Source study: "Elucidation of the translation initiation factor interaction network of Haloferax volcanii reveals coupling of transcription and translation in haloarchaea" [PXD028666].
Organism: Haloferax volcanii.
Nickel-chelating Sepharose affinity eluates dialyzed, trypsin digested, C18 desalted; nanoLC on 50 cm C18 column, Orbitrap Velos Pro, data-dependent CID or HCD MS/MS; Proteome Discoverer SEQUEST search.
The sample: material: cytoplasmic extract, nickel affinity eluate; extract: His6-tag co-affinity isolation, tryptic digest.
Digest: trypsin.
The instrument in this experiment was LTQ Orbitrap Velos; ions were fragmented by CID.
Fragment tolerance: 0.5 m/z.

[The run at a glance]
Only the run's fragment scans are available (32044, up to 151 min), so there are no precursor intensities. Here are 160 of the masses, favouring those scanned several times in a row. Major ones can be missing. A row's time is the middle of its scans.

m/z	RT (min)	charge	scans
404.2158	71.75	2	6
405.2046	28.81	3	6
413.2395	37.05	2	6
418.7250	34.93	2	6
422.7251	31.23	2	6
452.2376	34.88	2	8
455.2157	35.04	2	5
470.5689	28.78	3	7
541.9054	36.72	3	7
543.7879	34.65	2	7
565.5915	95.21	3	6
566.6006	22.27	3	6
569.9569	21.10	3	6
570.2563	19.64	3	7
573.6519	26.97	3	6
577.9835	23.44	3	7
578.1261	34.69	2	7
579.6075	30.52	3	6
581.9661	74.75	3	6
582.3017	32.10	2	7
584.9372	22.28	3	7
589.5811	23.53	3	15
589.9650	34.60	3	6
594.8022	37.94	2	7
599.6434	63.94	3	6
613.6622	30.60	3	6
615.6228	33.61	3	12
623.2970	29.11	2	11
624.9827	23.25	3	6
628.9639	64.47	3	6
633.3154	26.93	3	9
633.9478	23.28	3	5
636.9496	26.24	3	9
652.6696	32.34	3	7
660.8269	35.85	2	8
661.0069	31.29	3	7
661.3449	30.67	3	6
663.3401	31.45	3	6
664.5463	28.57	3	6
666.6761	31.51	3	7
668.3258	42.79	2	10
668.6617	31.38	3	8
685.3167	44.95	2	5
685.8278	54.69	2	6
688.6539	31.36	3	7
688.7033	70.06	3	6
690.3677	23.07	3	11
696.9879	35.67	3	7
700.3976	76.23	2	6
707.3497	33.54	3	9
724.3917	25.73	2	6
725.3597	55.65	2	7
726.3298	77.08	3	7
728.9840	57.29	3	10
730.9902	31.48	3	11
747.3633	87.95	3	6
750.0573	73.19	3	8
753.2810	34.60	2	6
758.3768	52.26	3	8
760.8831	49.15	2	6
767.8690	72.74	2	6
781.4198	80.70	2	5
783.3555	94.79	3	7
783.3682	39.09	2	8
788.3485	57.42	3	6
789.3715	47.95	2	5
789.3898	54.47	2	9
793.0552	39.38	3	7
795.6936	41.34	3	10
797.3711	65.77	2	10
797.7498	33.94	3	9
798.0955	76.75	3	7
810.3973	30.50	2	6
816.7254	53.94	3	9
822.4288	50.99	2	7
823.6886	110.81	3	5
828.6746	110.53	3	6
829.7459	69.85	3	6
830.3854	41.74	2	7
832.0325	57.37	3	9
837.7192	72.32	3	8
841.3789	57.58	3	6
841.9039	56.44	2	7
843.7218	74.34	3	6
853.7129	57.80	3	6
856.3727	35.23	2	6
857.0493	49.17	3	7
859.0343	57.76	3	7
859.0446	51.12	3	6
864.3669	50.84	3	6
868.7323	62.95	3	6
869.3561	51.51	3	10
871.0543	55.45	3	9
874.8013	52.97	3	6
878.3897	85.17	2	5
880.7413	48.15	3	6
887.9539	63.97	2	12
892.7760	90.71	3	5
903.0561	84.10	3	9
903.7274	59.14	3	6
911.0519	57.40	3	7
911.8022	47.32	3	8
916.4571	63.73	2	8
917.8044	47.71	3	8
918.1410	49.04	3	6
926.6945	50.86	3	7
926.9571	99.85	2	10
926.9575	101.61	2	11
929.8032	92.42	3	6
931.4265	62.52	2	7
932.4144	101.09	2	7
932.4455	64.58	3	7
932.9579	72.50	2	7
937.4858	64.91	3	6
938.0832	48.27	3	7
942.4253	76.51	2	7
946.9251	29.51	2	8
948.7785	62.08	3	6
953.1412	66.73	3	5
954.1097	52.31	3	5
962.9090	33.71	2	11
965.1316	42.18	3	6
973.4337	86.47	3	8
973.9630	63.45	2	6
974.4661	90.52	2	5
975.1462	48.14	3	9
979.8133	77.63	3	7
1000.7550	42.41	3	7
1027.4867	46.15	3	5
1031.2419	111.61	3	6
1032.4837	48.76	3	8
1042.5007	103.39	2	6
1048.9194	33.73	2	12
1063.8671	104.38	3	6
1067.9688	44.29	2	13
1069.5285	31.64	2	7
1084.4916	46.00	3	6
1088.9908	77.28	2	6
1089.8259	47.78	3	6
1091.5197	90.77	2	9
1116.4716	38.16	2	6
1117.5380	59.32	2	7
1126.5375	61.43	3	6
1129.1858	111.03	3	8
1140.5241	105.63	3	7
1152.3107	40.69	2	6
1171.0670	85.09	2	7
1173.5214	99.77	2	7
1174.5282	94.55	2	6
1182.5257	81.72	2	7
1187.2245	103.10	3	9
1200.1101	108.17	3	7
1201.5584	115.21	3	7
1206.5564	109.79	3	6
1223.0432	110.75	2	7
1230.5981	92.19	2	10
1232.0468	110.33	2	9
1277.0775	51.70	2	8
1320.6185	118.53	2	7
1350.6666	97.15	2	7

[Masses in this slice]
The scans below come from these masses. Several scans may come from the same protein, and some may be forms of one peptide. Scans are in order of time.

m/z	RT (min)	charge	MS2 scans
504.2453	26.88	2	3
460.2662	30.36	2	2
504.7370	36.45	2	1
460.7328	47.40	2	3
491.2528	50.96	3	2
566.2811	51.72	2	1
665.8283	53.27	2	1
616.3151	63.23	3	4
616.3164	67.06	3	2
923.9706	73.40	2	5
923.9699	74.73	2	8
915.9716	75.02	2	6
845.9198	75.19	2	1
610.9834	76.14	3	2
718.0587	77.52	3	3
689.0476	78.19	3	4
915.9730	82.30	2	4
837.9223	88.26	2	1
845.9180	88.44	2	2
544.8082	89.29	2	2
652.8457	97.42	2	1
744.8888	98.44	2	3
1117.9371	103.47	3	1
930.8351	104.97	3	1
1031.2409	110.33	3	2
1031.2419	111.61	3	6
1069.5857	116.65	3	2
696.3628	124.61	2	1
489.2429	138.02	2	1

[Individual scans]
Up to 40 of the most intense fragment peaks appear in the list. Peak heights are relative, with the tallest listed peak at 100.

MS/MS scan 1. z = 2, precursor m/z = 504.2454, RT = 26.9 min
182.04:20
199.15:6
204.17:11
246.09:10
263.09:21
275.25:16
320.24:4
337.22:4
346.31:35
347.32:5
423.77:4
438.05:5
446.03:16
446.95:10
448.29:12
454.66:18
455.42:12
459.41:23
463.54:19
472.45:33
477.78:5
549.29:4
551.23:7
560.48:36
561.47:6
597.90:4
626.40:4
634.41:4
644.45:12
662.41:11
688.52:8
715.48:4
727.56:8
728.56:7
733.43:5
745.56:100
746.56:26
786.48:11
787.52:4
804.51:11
Proposed sequence: DM[Oxidation]GQTIAAGK, probability 99%
Source protein: Elongation factor 1-alpha (tuf, A0A6C0USX6)
Matched peaks: y2 at 204.17; b2 at 263.09; y3 at 275.25; b3 at 320.24; y4 at 346.31; b4 at 448.29; y5 at 459.41; b5 at 549.29; y6 at 560.48; y6 13C at 561.47; a6 at 634.41; b6-H2O at 644.45; b6 at 662.41; y7 at 688.52; b7-H2O at 715.48; y8-H2O at 727.56; b7 at 733.43; y8 at 745.56; y8 13C at 746.56; b8-H2O at 786.48; b8 at 804.51

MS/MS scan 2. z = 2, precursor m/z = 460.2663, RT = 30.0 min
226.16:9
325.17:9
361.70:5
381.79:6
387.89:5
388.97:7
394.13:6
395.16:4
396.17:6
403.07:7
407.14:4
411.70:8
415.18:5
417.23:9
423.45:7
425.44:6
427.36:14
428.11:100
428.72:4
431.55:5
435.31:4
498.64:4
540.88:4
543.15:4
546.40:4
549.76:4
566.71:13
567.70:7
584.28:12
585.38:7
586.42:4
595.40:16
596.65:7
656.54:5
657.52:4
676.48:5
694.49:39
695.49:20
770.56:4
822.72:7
Proposed sequence: PKVAETFK, probability 99%
Source protein: Elongation factor 1-alpha (tuf, A0A6C0USX6)
Matched peaks: b2 at 226.16; b3 at 325.17; b4 at 396.17; y7^2 at 411.70; y5 at 595.40; y6-H2O at 676.48; y6 at 694.49; y6 13C at 695.49

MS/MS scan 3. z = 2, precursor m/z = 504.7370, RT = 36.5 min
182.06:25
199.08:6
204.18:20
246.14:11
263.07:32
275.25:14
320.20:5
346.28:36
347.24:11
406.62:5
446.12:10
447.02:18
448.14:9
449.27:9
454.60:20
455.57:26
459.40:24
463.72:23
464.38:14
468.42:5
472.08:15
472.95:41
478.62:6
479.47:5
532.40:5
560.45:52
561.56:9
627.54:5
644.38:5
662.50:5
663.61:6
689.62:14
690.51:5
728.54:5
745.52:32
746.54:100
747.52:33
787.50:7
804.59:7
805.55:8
Relative to scan 1, the neutral mass is about 0.98 Da heavier. Recurring here: scan 1's b2, b3, y2, y3, y4, y5 and y6.
Proposed sequence: DM[Oxidation]GQ[Deamidated]TIAAGK, probability 98%
Source protein: Elongation factor 1-alpha (tuf, A0A6C0USX6)
Matched peaks: y2 at 204.18; b2-NH3 at 246.14; b2 at 263.07; y3 at 275.25; b3 at 320.20; y4 at 346.28; b4 at 449.27; y5 at 459.40; b5-H2O at 532.40; y6 at 560.45; y6 13C at 561.56; y7 at 689.62; y7 13C at 690.51; y8-H2O at 728.54; y8 at 746.54; y8 13C at 747.52; b8-H2O at 787.50; b8 at 805.55

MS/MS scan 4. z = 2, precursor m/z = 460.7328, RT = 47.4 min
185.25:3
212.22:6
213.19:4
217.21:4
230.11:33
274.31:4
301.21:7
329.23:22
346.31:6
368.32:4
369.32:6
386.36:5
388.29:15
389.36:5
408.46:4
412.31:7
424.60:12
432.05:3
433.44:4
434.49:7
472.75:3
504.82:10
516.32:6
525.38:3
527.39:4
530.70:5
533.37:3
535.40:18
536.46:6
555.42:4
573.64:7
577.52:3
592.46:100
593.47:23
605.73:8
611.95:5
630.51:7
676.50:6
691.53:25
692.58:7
Proposed sequence: DNVGFNVR, probability 99%
Source protein: Elongation factor 1-alpha (tuf, A0A6C0USX6)
Matched peaks: b2-H2O at 212.22; b2 at 230.11; y2 at 274.31; a3 at 301.21; b3 at 329.23; y6^2 at 346.31; b4-H2O at 368.32; b4-NH3 at 369.32; b4 at 386.36; y3 at 388.29; y3 13C at 389.36; b5-NH3 at 516.32; b5 at 533.37; y4 at 535.40; y4 13C at 536.46; y5 at 592.46; y5 13C at 593.47; y6 at 691.53; y6 13C at 692.58

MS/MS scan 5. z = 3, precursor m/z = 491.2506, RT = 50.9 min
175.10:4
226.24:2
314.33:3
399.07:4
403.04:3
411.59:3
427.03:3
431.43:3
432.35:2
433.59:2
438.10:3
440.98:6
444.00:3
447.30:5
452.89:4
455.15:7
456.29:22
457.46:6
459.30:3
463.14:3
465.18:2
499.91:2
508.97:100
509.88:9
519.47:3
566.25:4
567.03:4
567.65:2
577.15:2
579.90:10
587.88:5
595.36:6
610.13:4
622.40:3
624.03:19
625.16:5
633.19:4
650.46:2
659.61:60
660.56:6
Proposed sequence: GPADDPPKVAETFK, probability 90%
Source protein: Elongation factor 1-alpha (tuf, A0A6C0USX6)
Matched peaks: b3 at 226.24; b5 at 456.29; b5 13C at 457.46; y9^2 at 508.97; y5 at 595.36; y11^2 at 624.03; y12^2 at 659.61

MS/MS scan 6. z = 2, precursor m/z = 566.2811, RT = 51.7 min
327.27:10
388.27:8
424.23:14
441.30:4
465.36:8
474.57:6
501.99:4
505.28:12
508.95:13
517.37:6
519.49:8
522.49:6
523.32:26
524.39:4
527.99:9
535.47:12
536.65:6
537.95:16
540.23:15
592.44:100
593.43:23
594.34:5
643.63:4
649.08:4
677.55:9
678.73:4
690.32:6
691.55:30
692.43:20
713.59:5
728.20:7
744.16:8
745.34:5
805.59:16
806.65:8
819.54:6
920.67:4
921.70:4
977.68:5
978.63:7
Compared with scan 4, the neutral mass is about 211.10 Da heavier. Shared peaks include scan 4's y3, y4, y5 and y6. Moved by the same mass: scan 4's b2 to 441.30 (b5 here), b3 to 540.23 (b6 here).
Proposed sequence: GPGDNVGFNVR, probability 99%
Source protein: Elongation factor 1-alpha (tuf, A0A6C0USX6)
Matched peaks: b4 at 327.27; y3 at 388.27; b5-NH3 at 424.23; b5 at 441.30; y4-H2O at 517.37; b6-H2O at 522.49; b6-NH3 at 523.32; b6-NH3 13C at 524.39; y4 at 535.47; y4 13C at 536.65; y10^2 at 537.95; b6 at 540.23; y5 at 592.44; y5 13C at 593.43; y6 at 691.55; y7 at 805.59; y7 13C at 806.65; y8 at 920.67; y9 at 977.68

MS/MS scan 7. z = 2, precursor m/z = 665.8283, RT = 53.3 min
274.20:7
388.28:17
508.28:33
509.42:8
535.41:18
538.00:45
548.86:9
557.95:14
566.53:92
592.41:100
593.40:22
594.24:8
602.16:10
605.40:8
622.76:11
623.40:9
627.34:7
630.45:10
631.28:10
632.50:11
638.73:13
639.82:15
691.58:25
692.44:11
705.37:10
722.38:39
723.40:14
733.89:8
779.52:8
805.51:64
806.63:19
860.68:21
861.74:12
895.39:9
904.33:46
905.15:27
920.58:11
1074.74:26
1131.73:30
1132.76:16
Compared with scan 6, this peptide measures about 199.09 Da heavier. Shared peaks include scan 6's y3, y4, y5, y6, y7, y8 and y10^2.
Proposed sequence: QAGPGDNVGFNVR, probability 99%
Source protein: Elongation factor 1-alpha (tuf, A0A6C0USX6)
Matched peaks: y2 at 274.20; y3 at 388.28; b6-H2O at 508.28; y4 at 535.41; y10^2 at 538.00; y11^2 at 566.53; y5 at 592.41; y5 13C at 593.40; y12^2 at 602.16; b7-NH3 at 623.40; y6 at 691.58; y6 13C at 692.44; b8-NH3 at 722.38; b8-NH3 13C at 723.40; b9-NH3 at 779.52; y7 at 805.51; y7 13C at 806.63; y8 at 920.58; y10 at 1074.74; y11 at 1131.73; y11 13C at 1132.76

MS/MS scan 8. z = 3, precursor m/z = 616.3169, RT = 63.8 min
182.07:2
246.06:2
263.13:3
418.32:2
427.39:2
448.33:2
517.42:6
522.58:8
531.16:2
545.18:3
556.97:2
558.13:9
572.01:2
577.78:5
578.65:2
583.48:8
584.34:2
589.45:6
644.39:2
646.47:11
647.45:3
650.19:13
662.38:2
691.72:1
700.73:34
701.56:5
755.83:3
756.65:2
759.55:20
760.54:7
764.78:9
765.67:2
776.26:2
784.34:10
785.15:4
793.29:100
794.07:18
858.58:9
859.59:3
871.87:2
Proposed sequence: DM[Oxidation]GQTIAAGKVLEVNER, probability 99%
Source protein: Elongation factor 1-alpha (tuf, A0A6C0USX6)
Matched peaks: b2 at 263.13; y3 at 418.32; y4 at 517.42; y9^2 at 522.58; b11^2 at 545.18; y10^2 at 558.13; y5 at 646.47; y5 13C at 647.45; y12^2 at 650.19; b6 at 662.38; y13^2 at 700.73; y6 at 759.55; y6 13C at 760.54; y14^2 at 764.78; y15-H2O^2 at 784.34; y15^2 at 793.29; y7 at 858.58; y7 13C at 859.59

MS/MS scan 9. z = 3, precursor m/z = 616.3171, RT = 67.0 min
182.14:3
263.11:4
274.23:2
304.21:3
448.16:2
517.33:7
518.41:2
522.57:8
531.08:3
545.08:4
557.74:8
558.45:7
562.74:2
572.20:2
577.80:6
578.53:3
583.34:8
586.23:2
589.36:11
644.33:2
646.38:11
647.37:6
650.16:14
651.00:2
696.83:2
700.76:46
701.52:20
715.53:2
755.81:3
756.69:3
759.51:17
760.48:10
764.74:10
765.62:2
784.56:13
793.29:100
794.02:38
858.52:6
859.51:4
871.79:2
The same precursor as scan 8, but 3 min later. The peaks in common include that scan's y5, y6, y7, y9^2, y12^2, y13^2, y14^2 and y15^2.
Proposed sequence: DM[Oxidation]GQTIAAGKVLEVNER, probability 99%
Source protein: Elongation factor 1-alpha (tuf, A0A6C0USX6)
Matched peaks: b2 at 263.11; y2 at 304.21; b4 at 448.16; y4 at 517.33; y4 13C at 518.41; y9^2 at 522.57; b6-H2O at 644.33; y5 at 646.38; y5 13C at 647.37; y12^2 at 650.16; y13^2 at 700.76; y6 at 759.51; y6 13C at 760.48; y14^2 at 764.74; y15^2 at 793.29; y7 at 858.52; y7 13C at 859.51

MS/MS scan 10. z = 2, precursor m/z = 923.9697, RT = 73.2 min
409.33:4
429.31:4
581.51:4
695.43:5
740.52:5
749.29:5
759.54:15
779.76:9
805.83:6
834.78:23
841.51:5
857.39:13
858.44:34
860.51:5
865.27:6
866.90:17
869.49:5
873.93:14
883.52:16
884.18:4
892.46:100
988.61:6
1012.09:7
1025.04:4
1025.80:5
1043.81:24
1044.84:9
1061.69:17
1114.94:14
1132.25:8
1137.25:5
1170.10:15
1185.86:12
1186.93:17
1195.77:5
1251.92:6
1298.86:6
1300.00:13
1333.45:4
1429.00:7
Relative to scan 1, this peptide measures about 839.45 Da heavier. Moved by the same mass: scan 1's y2 to 1043.81 (y9 here), y3 to 1114.94 (y10 here), y4 to 1185.86 (y11 here), y5 to 1298.86 (y12 here).
Proposed sequence: DM[Oxidation]GQTIAAGKVLEVNER, probability 90%
Source protein: Elongation factor 1-alpha (tuf, A0A6C0USX6)
Matched peaks: y6 at 759.54; y7-NH3 at 841.51; y7 at 858.44; y16^2 at 866.90; y9-H2O at 1025.80; y9 at 1043.81; y9 13C at 1044.84; y10 at 1114.94; y11 at 1185.86; y12 at 1298.86

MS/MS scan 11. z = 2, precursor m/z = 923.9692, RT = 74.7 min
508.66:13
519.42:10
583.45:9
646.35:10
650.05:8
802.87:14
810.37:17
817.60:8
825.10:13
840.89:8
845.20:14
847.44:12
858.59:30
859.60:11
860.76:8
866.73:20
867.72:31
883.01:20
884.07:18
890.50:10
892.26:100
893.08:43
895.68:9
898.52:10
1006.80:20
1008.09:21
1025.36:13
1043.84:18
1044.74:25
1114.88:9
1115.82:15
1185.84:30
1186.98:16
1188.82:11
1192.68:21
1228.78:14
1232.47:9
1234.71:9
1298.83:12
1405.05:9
Same precursor as scan 10. Shared peaks include that scan's y7, y9, y10, y11, y12 and y16^2.
Proposed sequence: DM[Oxidation]GQTIAAGKVLEVNER, probability 90%
Source protein: Elongation factor 1-alpha (tuf, A0A6C0USX6)
Matched peaks: y5 at 646.35; y12^2 at 650.05; y7 at 858.59; y7 13C at 859.60; y16^2 at 866.73; y9 at 1043.84; y10 at 1114.88; y11 at 1185.84; y11 13C at 1186.98; y12 at 1298.83

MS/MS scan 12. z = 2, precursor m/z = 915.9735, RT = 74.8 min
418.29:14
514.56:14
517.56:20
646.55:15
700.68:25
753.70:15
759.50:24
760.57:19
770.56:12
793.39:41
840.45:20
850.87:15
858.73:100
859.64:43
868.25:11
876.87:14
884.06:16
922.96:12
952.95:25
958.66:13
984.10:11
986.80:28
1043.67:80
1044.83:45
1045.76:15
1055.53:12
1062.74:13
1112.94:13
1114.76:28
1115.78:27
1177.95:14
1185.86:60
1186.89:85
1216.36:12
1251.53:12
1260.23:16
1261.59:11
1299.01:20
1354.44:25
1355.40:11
Compared with scan 11, this peptide measures about 15.99 Da lighter. The peaks in common include that scan's y7, y9, y10, y11 and y12.
Proposed sequence: DMGQTIAAGKVLEVNER, probability 99%
Source protein: Elongation factor 1-alpha (tuf, A0A6C0USX6)
Matched peaks: y3 at 418.29; y4 at 517.56; y5 or b6 at 646.55; y13^2 or b7-NH3 at 700.68; y6 at 759.50; b8-H2O at 770.56; y15^2 at 793.39; y7 at 858.73; y7 13C at 859.64; y8 at 986.80; y9 at 1043.67; y9 13C at 1044.83; y10 at 1114.76; y11 at 1185.86; y12 at 1299.01

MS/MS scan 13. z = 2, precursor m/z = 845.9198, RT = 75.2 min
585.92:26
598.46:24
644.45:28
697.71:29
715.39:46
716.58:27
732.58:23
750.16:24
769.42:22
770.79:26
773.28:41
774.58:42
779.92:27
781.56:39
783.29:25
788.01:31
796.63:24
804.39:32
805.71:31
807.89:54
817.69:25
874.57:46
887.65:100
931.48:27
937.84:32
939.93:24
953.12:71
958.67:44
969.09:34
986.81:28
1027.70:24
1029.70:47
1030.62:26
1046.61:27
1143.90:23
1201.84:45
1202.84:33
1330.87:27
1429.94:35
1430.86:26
Relative to scan 11, the neutral mass is about 156.10 Da lighter. Shifted by that mass: scan 11's y9 to 887.65 (y8 here), y10 to 958.67 (y9 here), y11 to 1029.70 (y10 here).
Proposed sequence: DM[Oxidation]GQTIAAGKVLEVNE, probability 90%
Source protein: Elongation factor 1-alpha (tuf, A0A6C0USX6)
Matched peaks: b6-H2O at 644.45; b8 at 804.39; y8 at 887.65; y9 at 958.67; y10 at 1029.70; y10 13C at 1030.62; b12 at 1201.84; b12 13C at 1202.84; b13 at 1330.87; b14 at 1429.94; b14 13C at 1430.86

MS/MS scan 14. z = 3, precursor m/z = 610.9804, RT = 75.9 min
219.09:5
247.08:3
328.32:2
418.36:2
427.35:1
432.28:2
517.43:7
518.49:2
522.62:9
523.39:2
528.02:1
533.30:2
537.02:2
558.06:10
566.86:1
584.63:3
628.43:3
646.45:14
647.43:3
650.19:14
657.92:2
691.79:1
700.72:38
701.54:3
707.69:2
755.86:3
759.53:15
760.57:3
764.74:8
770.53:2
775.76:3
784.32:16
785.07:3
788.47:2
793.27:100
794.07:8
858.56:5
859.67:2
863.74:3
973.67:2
Same neutral mass as scan 12, in a different charge state. The peaks in common include that scan's y3, y4, y6 and y15^2.
Proposed sequence: DMGQTIAAGKVLEVNER, probability 90%
Source protein: Elongation factor 1-alpha (tuf, A0A6C0USX6)
Matched peaks: a2 at 219.09; b2 at 247.08; y3 at 418.36; b4 at 432.28; y4 at 517.43; y4 13C at 518.49; y9^2 at 522.62; b5 at 533.30; b11^2 at 537.02; y10^2 at 558.06; y5 or b6 at 646.45; y12^2 at 650.19; y13^2 at 700.72; y6 at 759.53; y6 13C at 760.57; y14^2 or b15^2 at 764.74; y15-H2O^2 at 784.32; b8 at 788.47; y15^2 at 793.27; b10 at 973.67

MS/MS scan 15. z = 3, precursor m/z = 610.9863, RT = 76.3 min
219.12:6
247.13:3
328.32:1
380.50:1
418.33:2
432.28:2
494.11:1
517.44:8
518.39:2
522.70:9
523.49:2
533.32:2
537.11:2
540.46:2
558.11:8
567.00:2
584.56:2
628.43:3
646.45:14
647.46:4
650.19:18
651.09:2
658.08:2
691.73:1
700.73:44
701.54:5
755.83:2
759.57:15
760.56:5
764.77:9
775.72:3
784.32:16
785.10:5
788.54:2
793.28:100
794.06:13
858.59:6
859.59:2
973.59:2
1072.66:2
Same neutral mass as scan 12, in a different charge state, but 2 min later. Recurring here: that scan's y3, y4, y6 and y15^2.
Proposed sequence: DMGQTIAAGKVLEVNER, probability 99%
Source protein: Elongation factor 1-alpha (tuf, A0A6C0USX6)
Matched peaks: a2 at 219.12; b2 at 247.13; y3 at 418.33; b4 at 432.28; y4 at 517.44; y4 13C at 518.39; y9^2 at 522.70; b5 at 533.32; b11^2 at 537.11; y10^2 at 558.11; y5 or b6 at 646.45; y12^2 at 650.19; b13^2 at 658.08; y13^2 at 700.73; y6 at 759.57; y6 13C at 760.56; y14^2 or b15^2 at 764.77; y15-H2O^2 at 784.32; b8 at 788.54; y15^2 at 793.28; b10 at 973.59; b11 at 1072.66

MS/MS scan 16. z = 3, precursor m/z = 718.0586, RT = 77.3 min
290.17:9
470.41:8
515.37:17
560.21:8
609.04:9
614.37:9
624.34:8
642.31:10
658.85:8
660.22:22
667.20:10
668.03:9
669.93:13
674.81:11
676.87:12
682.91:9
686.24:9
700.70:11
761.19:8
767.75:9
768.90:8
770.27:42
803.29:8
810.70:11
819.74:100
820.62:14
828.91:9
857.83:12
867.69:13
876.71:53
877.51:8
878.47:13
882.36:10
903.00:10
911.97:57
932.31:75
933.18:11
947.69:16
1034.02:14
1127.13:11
Proposed sequence: SGDAAIVTVRPQKPLSIEPSS, probability 90%
Source protein: Elongation factor 1-alpha (tuf, A0A6C0USX6)
Matched peaks: y3 at 290.17; b6 at 515.37; b7 at 614.37; y12^2 at 669.93; y14-H2O^2 at 761.19; b15^2 at 767.75; y14^2 at 770.27; y15^2 at 819.74; b17^2 at 867.69; y17^2 at 911.97; b18^2 at 932.31

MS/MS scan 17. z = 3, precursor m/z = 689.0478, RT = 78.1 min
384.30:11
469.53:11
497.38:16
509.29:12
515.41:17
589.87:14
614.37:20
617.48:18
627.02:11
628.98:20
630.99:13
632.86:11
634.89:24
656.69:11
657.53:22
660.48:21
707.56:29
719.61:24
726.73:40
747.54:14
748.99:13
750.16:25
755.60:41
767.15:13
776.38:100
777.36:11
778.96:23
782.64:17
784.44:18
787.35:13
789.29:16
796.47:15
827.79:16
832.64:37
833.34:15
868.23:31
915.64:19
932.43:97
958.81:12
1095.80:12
Against scan 16, the neutral mass is about 87.03 Da lighter. Shared peaks include that scan's b6, b7 and b18^2. Shifted by that mass, divided by the ion's charge: scan 16's y14^2 to 726.73 (y13^2 here), y15^2 to 776.38 (y14^2 here), y17^2 to 868.23 (y16^2 here).
Proposed sequence: SGDAAIVTVRPQKPLSIEPS, probability 90%
Source protein: Elongation factor 1-alpha (tuf, A0A6C0USX6)
Matched peaks: b6 at 515.41; b7 at 614.37; y13^2 at 726.73; y14^2 at 776.38; b9-H2O at 796.47; y15^2 at 832.64; y16^2 at 868.23; b18^2 at 932.43; y10 at 1095.80

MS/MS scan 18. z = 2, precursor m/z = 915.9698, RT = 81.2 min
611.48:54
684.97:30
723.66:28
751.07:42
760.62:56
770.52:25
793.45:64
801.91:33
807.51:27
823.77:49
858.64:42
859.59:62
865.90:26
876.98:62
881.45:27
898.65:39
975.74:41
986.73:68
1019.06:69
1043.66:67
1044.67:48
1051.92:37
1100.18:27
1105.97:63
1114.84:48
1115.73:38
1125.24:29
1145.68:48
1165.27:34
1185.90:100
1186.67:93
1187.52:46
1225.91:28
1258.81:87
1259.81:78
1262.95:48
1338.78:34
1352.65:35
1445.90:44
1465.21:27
The same precursor as scan 12, but 6 min later. Shared peaks include scan 12's y7, y8, y9, y10 and y11.
Proposed sequence: DMGQTIAAGKVLEVNER, probability 90%
Source protein: Elongation factor 1-alpha (tuf, A0A6C0USX6)
Matched peaks: b8-H2O at 770.52; y7 at 858.64; y8 at 986.73; y9 at 1043.66; y9 13C at 1044.67; y10 at 1114.84; y10 13C at 1115.73; y11 at 1185.90

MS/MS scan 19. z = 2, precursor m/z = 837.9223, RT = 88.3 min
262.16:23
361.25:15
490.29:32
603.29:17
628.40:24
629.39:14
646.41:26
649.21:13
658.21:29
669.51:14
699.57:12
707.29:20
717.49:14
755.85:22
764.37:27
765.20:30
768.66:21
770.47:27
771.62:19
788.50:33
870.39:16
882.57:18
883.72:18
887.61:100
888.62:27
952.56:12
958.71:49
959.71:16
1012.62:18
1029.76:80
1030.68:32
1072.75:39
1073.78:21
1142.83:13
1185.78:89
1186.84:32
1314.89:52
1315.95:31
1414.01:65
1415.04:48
Compared with scan 13, this peptide measures about 16.00 Da lighter. The peaks in common include that scan's y8, y9 and y10. Shifted by that mass: scan 13's b8 to 788.50, b12 to 1185.78, b13 to 1314.89, b14 to 1414.01.
Proposed sequence: DMGQTIAAGKVLEVNE, probability 99%
Source protein: Elongation factor 1-alpha (tuf, A0A6C0USX6)
Matched peaks: y2 at 262.16; y3 at 361.25; y4 at 490.29; y5 at 603.29; b6-H2O at 628.40; b6 at 646.41; b13^2 at 658.21; b7-H2O at 699.57; b7 at 717.49; b8-H2O at 770.47; b8 at 788.50; y8 at 887.61; y8 13C at 888.62; y9 at 958.71; y9 13C at 959.71; y10-NH3 at 1012.62; y10 at 1029.76; y10 13C at 1030.68; b11 at 1072.75; b11 13C at 1073.78; y11 at 1142.83; b12 at 1185.78; b12 13C at 1186.84; b13 at 1314.89; b13 13C at 1315.95; b14 at 1414.01; b14 13C at 1415.04

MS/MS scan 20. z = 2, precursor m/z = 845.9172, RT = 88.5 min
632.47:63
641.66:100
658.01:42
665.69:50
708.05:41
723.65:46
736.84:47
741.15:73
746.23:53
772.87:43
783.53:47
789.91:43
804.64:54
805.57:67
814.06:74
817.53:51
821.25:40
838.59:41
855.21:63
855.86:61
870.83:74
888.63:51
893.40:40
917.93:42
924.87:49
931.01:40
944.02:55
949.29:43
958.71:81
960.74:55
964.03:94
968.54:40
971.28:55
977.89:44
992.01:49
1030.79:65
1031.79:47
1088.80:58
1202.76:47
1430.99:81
Compared with scan 19, this peptide measures about 15.99 Da heavier. Shared peaks include scan 19's y9. Shifted by that mass: that scan's b8 to 804.64, b11 to 1088.80.
Proposed sequence: DM[Oxidation]GQTIAAGKVLEVNE, probability 90%
Source protein: Elongation factor 1-alpha (tuf, A0A6C0USX6)
Matched peaks: b8 at 804.64; y9 at 958.71; b11 at 1088.80

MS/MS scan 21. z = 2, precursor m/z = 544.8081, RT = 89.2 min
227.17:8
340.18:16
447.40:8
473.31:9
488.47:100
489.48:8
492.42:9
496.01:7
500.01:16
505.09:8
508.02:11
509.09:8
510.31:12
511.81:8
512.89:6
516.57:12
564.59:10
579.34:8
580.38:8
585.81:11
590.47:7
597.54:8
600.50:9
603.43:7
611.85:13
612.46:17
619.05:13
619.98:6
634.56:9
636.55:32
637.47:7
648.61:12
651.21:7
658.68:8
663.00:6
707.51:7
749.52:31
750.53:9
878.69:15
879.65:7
Proposed sequence: IPELGSFAVR, probability 99%
Source protein: Elongation factor 1-alpha (tuf, A0A6C0USX6)
Matched peaks: b3 at 340.18; y9^2 at 488.47; y4 at 492.42; b5 at 510.31; b6 at 597.54; y6 at 636.55; y6 13C at 637.47; y7 at 749.52; y7 13C at 750.53; y8 at 878.69; y8 13C at 879.65

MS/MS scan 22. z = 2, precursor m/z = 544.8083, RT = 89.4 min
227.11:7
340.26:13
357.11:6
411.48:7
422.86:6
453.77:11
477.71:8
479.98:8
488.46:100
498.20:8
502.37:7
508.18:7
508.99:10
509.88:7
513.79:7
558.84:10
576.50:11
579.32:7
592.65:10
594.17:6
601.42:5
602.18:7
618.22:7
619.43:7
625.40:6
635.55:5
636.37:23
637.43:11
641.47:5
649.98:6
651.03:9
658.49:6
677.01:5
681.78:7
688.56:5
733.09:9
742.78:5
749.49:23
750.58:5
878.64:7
The same precursor as scan 21 and at about the same time. The peaks in common include scan 21's b3, y6, y7, y8 and y9^2.
Proposed sequence: IPELGSFAVR, probability 99%
Source protein: Elongation factor 1-alpha (tuf, A0A6C0USX6)
Matched peaks: b3 at 340.26; y9^2 at 488.46; y6 at 636.37; y6 13C at 637.43; y7 at 749.49; y7 13C at 750.58; y8 at 878.64

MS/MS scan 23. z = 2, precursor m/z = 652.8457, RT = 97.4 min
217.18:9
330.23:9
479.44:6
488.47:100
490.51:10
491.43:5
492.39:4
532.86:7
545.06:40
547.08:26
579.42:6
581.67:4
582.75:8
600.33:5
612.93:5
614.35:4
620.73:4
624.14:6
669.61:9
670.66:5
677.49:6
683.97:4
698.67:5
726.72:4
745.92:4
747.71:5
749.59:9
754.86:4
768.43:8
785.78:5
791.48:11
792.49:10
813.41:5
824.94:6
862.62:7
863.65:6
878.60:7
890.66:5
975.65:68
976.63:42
Relative to scan 22, this peptide measures about 216.07 Da heavier. Shared peaks include scan 22's y7, y8 and y9^2.
Proposed sequence: SEIPELGSFAVR, probability 99%
Source protein: Elongation factor 1-alpha (tuf, A0A6C0USX6)
Matched peaks: b2 at 217.18; b3 at 330.23; y9^2 at 488.47; y4 at 492.39; y10^2 at 545.06; y5 at 579.42; b6 at 669.61; y7 at 749.59; b8 at 813.41; y8 at 878.60; y9 at 975.65; y9 13C at 976.63

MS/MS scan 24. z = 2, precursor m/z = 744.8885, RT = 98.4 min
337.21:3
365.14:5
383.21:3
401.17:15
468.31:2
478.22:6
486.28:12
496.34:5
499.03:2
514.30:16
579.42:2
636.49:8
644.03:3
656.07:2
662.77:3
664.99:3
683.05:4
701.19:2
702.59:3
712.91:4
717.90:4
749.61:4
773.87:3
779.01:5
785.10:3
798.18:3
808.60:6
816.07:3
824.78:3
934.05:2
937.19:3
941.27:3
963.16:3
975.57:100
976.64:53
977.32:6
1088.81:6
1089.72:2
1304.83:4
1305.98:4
Relative to scan 23, this peptide measures about 184.09 Da heavier. Recurring here: that scan's y5, y7 and y9. Shifted by that mass: scan 23's b2 to 401.17 (b4 here), b3 to 514.30 (b5 here).
Proposed sequence: PSSEIPELGSFAVR, probability 90%
Source protein: Elongation factor 1-alpha (tuf, A0A6C0USX6)
Matched peaks: b4-H2O at 383.21; b4 at 401.17; a5 at 486.28; b5-H2O at 496.34; b5 at 514.30; y5 at 579.42; y6 at 636.49; y7 at 749.61; y9 at 975.57; y9 13C at 976.64; y10 at 1088.81; y10 13C at 1089.72; y12 at 1304.83

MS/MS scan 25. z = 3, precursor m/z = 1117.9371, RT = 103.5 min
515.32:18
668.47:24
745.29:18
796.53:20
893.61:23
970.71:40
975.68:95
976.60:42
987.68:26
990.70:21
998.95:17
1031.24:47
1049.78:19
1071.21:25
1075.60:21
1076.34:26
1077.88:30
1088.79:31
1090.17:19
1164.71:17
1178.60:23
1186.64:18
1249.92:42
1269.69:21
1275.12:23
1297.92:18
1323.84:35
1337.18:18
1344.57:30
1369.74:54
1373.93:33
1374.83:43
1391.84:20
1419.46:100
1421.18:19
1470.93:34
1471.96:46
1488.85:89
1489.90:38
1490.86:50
Proposed sequence: SGDAAIVTVRPQKPLSIEPSSEIPELGSFAVR picked at isotope +1, probability 45%; else SGDAAIVTVRPQ[Deamidated]KPLSIEPSSEIPELGSFAVR, probability 20%
Deamidation and a 13C precursor both add about 1 Da.
Source protein: Elongation factor 1-alpha (tuf, A0A6C0USX6), if the peptide is right
Matched peaks (top candidate): b6 at 515.32; y14^2 at 745.29; b9-H2O at 796.53; b10 at 970.71; y9 at 975.68; y9 13C at 976.60; b11-H2O at 1049.78; y10 at 1088.79; b13 at 1323.84; y25^2 at 1369.74; y13-NH3 at 1374.83; y13 at 1391.84; y14-H2O at 1470.93; y14 at 1488.85; y14 13C at 1489.90

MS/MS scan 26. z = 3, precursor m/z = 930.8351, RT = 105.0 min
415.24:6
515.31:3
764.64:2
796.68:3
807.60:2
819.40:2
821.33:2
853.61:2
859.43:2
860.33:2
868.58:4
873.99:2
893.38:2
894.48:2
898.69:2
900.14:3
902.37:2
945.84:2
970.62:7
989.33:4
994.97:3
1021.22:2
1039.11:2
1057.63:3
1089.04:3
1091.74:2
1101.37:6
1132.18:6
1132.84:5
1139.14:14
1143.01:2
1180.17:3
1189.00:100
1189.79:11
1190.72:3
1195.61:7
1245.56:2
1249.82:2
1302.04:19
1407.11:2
Relative to scan 16, this peptide measures about 638.33 Da heavier. The peaks in common include that scan's b6. Shifted by that mass, divided by the ion's charge: scan 16's y12^2 to 989.33 (y18^2 here), y14^2 to 1089.04 (y20^2 here).
Proposed sequence: SGDAAIVTVRPQKPLSIEPSSEIPELG, probability 90%
Source protein: Elongation factor 1-alpha (tuf, A0A6C0USX6)
Matched peaks: y4 at 415.24; b6 at 515.31; b10 at 970.62; y18^2 at 989.33; y10 at 1057.63; y20^2 at 1089.04; b22^2 at 1132.18; b23^2 at 1189.00; b12 at 1195.61; b25^2 at 1302.04

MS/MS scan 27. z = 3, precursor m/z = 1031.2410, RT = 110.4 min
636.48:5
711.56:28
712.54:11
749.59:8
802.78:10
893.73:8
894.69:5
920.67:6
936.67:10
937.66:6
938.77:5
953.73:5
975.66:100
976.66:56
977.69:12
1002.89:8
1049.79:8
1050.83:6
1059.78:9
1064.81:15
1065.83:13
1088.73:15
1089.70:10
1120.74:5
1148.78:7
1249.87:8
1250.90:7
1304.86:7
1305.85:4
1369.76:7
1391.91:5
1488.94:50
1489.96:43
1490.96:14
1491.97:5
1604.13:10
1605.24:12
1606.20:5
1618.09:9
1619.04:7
Compared with scan 24, this peptide measures about 1602.94 Da heavier. The peaks in common include scan 24's y6, y7, y9, y10 and y12.
Proposed sequence: AAIVTVRPQKPLSIEPSSEIPELGSFAVR, probability 90%
Source protein: Elongation factor 1-alpha (tuf, A0A6C0USX6)
Matched peaks: y6 at 636.48; b7 at 711.56; b7 13C at 712.54; y7 at 749.59; b15^2 at 802.78; b9 at 936.67; b9 13C at 937.66; y9 at 975.66; y9 13C at 976.66; b19^2 at 1002.89; b10 at 1064.81; b10 13C at 1065.83; y10 at 1088.73; y10 13C at 1089.70; y12 at 1304.86; y12 13C at 1305.85; y13 at 1391.91; y14 at 1488.94; y14 13C at 1489.96; b15 at 1604.13; b15 13C at 1605.24; y15 at 1618.09; y15 13C at 1619.04

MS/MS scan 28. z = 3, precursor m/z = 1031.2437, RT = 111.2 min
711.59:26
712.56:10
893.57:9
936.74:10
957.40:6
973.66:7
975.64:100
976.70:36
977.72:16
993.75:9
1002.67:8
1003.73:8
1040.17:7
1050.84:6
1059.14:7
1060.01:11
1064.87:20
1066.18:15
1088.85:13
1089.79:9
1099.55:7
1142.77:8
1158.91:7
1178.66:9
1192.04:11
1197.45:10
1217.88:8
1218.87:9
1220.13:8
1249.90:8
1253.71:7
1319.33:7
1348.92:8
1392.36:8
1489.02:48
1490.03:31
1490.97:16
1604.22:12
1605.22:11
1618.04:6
Same precursor as scan 27. Recurring here: scan 27's b9, b10, b15, b19^2, y9, y10, y14 and y15.
Proposed sequence: AAIVTVRPQKPLSIEPSSEIPELGSFAVR, probability 90%
Source protein: Elongation factor 1-alpha (tuf, A0A6C0USX6)
Matched peaks: b7 at 711.59; b7 13C at 712.56; b9 at 936.74; y18-H2O^2 at 957.40; b28^3 at 973.66; y9 at 975.64; y9 13C at 976.70; b19-H2O^2 at 993.75; b19^2 at 1002.67; b10 at 1064.87; y10 at 1088.85; y10 13C at 1089.79; y21^2 at 1142.77; y11 at 1217.88; y14 at 1489.02; y14 13C at 1490.03; b15 at 1604.22; b15 13C at 1605.22; y15 at 1618.04

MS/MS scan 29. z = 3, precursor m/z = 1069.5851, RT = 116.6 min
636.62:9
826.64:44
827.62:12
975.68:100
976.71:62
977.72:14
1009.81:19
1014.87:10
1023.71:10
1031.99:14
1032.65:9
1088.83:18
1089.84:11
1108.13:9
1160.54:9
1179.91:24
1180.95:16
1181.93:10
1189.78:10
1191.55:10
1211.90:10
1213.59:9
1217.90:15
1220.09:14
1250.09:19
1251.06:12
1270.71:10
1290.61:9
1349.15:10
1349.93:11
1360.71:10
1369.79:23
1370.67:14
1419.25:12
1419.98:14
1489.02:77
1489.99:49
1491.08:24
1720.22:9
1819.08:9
Against scan 28, the neutral mass is about 115.02 Da heavier. Shared peaks include scan 28's y9, y10, y11 and y14. Moved by the same mass: that scan's b7 to 826.64 (b8 here), b10 to 1179.91 (b11 here).
Proposed sequence: DAAIVTVRPQKPLSIEPSSEIPELGSFAVR, probability 90%
Source protein: Elongation factor 1-alpha (tuf, A0A6C0USX6)
Matched peaks: y6 at 636.62; b8 at 826.64; b8 13C at 827.62; y9 at 975.68; y9 13C at 976.71; y19^2 at 1014.87; y10 at 1088.83; y10 13C at 1089.84; b11 at 1179.91; b11 13C at 1180.95; y22^2 at 1191.55; y11 at 1217.90; y26^2 at 1419.25; y14 at 1489.02; y14 13C at 1489.99

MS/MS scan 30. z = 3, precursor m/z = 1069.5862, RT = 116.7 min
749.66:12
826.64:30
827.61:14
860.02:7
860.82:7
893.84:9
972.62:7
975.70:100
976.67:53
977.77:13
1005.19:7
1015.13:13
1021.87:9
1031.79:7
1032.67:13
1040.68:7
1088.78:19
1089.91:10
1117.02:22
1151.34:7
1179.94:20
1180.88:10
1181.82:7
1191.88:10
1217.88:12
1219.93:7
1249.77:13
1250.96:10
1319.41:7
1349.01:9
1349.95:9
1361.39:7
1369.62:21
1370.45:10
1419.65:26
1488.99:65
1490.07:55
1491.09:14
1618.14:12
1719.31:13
The same precursor as scan 29 and at about the same time. Shared peaks include that scan's b8, b11, y9, y10, y11 and y14.
Proposed sequence: DAAIVTVRPQKPLSIEPSSEIPELGSFAVR, probability 90%
Source protein: Elongation factor 1-alpha (tuf, A0A6C0USX6)
Matched peaks: y7 at 749.66; b8 at 826.64; b8 13C at 827.61; b16^2 at 860.02; y9 at 975.70; y9 13C at 976.67; y10 at 1088.78; y10 13C at 1089.91; b21^2 at 1117.02; b11 at 1179.94; b11 13C at 1180.88; y11 at 1217.88; y25^2 at 1369.62; y14 at 1488.99; y14 13C at 1490.07; y15 at 1618.14; b16 at 1719.31

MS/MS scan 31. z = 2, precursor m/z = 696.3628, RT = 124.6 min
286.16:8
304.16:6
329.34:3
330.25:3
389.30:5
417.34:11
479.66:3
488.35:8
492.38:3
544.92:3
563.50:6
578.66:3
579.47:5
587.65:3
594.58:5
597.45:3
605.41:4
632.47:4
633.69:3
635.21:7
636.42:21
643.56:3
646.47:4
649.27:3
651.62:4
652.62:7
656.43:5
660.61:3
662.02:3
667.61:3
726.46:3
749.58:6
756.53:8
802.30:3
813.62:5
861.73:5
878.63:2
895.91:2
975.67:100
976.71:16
Compared with scan 23, the neutral mass is about 87.03 Da heavier. Recurring here: that scan's y4, y5, y7, y8, y9, y9^2 and y10^2. Shifted by that mass: that scan's b2 to 304.16 (b3 here), b3 to 417.34 (b4 here), b6 to 756.53 (b7 here).
Proposed sequence: SSEIPELGSFAVR, probability 99%
Source protein: Elongation factor 1-alpha (tuf, A0A6C0USX6)
Matched peaks: b3-H2O at 286.16; b3 at 304.16; a4 at 389.30; b4 at 417.34; y9^2 at 488.35; y4 at 492.38; y10^2 at 544.92; y5 at 579.47; y6 at 636.42; b6 at 643.56; y7 at 749.58; b7 at 756.53; b8 at 813.62; y8 at 878.63; y9 at 975.67; y9 13C at 976.71

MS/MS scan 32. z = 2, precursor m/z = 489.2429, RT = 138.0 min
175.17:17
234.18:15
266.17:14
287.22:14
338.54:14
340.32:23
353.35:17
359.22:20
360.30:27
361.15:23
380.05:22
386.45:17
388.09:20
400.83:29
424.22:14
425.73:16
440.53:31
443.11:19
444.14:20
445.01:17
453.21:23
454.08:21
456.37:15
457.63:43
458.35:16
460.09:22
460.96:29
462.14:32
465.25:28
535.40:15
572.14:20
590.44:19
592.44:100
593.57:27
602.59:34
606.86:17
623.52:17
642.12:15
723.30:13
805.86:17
Relative to scan 4, this peptide measures about 57.02 Da heavier. Recurring here: that scan's y4 and y5. Shifted by that mass: scan 4's b2 to 287.22 (b3 here), b4 to 443.11 (b5 here), b5 to 590.44 (b6 here).
Proposed sequence: GDNVGFNVR, probability 99%
Source protein: Elongation factor 1-alpha (tuf, A0A6C0USX6)
Matched peaks: y1 at 175.17; b3 at 287.22; b5 at 443.11; y8^2 at 460.96; y4 at 535.40; b6 at 590.44; y5 at 592.44; y5 13C at 593.57

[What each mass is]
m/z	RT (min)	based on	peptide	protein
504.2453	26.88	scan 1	DM[Oxidation]GQTIAAGK	tuf
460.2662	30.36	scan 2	PKVAETFK	tuf
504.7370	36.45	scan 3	DM[Oxidation]GQ[Deamidated]TIAAGK	tuf
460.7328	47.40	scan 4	DNVGFNVR	tuf
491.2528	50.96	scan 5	GPADDPPKVAETFK	tuf
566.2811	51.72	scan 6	GPGDNVGFNVR	tuf
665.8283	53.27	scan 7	QAGPGDNVGFNVR	tuf
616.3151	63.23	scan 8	DM[Oxidation]GQTIAAGKVLEVNER	tuf
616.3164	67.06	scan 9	DM[Oxidation]GQTIAAGKVLEVNER	tuf
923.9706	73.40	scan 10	DM[Oxidation]GQTIAAGKVLEVNER	tuf
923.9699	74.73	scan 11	DM[Oxidation]GQTIAAGKVLEVNER	tuf
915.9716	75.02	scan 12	DMGQTIAAGKVLEVNER	tuf
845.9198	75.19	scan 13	DM[Oxidation]GQTIAAGKVLEVNE	tuf
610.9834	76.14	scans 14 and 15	DMGQTIAAGKVLEVNER	tuf
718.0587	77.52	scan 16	SGDAAIVTVRPQKPLSIEPSS	tuf
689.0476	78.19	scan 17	SGDAAIVTVRPQKPLSIEPS	tuf
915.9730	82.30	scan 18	DMGQTIAAGKVLEVNER	tuf
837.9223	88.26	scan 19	DMGQTIAAGKVLEVNE	tuf
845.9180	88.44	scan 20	DM[Oxidation]GQTIAAGKVLEVNE	tuf
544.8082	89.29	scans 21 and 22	IPELGSFAVR	tuf
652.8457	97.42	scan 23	SEIPELGSFAVR	tuf
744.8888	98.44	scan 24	PSSEIPELGSFAVR	tuf
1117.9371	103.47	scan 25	SGDAAIVTVRPQKPLSIEPSSEIPELGSFAVR picked at isotope +1 (only a guess)	tuf, if the peptide is right
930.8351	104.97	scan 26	SGDAAIVTVRPQKPLSIEPSSEIPELG	tuf
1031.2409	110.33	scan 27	AAIVTVRPQKPLSIEPSSEIPELGSFAVR	tuf
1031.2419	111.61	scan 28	AAIVTVRPQKPLSIEPSSEIPELGSFAVR	tuf
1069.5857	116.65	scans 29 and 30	DAAIVTVRPQKPLSIEPSSEIPELGSFAVR	tuf
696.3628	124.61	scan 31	SSEIPELGSFAVR	tuf
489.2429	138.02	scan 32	GDNVGFNVR	tuf

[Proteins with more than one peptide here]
- Scans 1, 2, 3, 4, 5, 6, 7, 8, 9, 10, 11, 12, 13, 14, 15, 16, 17, 18, 19, 20, 21, 22, 23, 24, 26, 27, 28, 29, 30, 31 and 32: 18 peptides of Elongation factor 1-alpha (tuf, A0A6C0USX6). These scans cover residues 279-291, 305-318 and 373-421 of its 421 residues. Scan 25 may belong here too.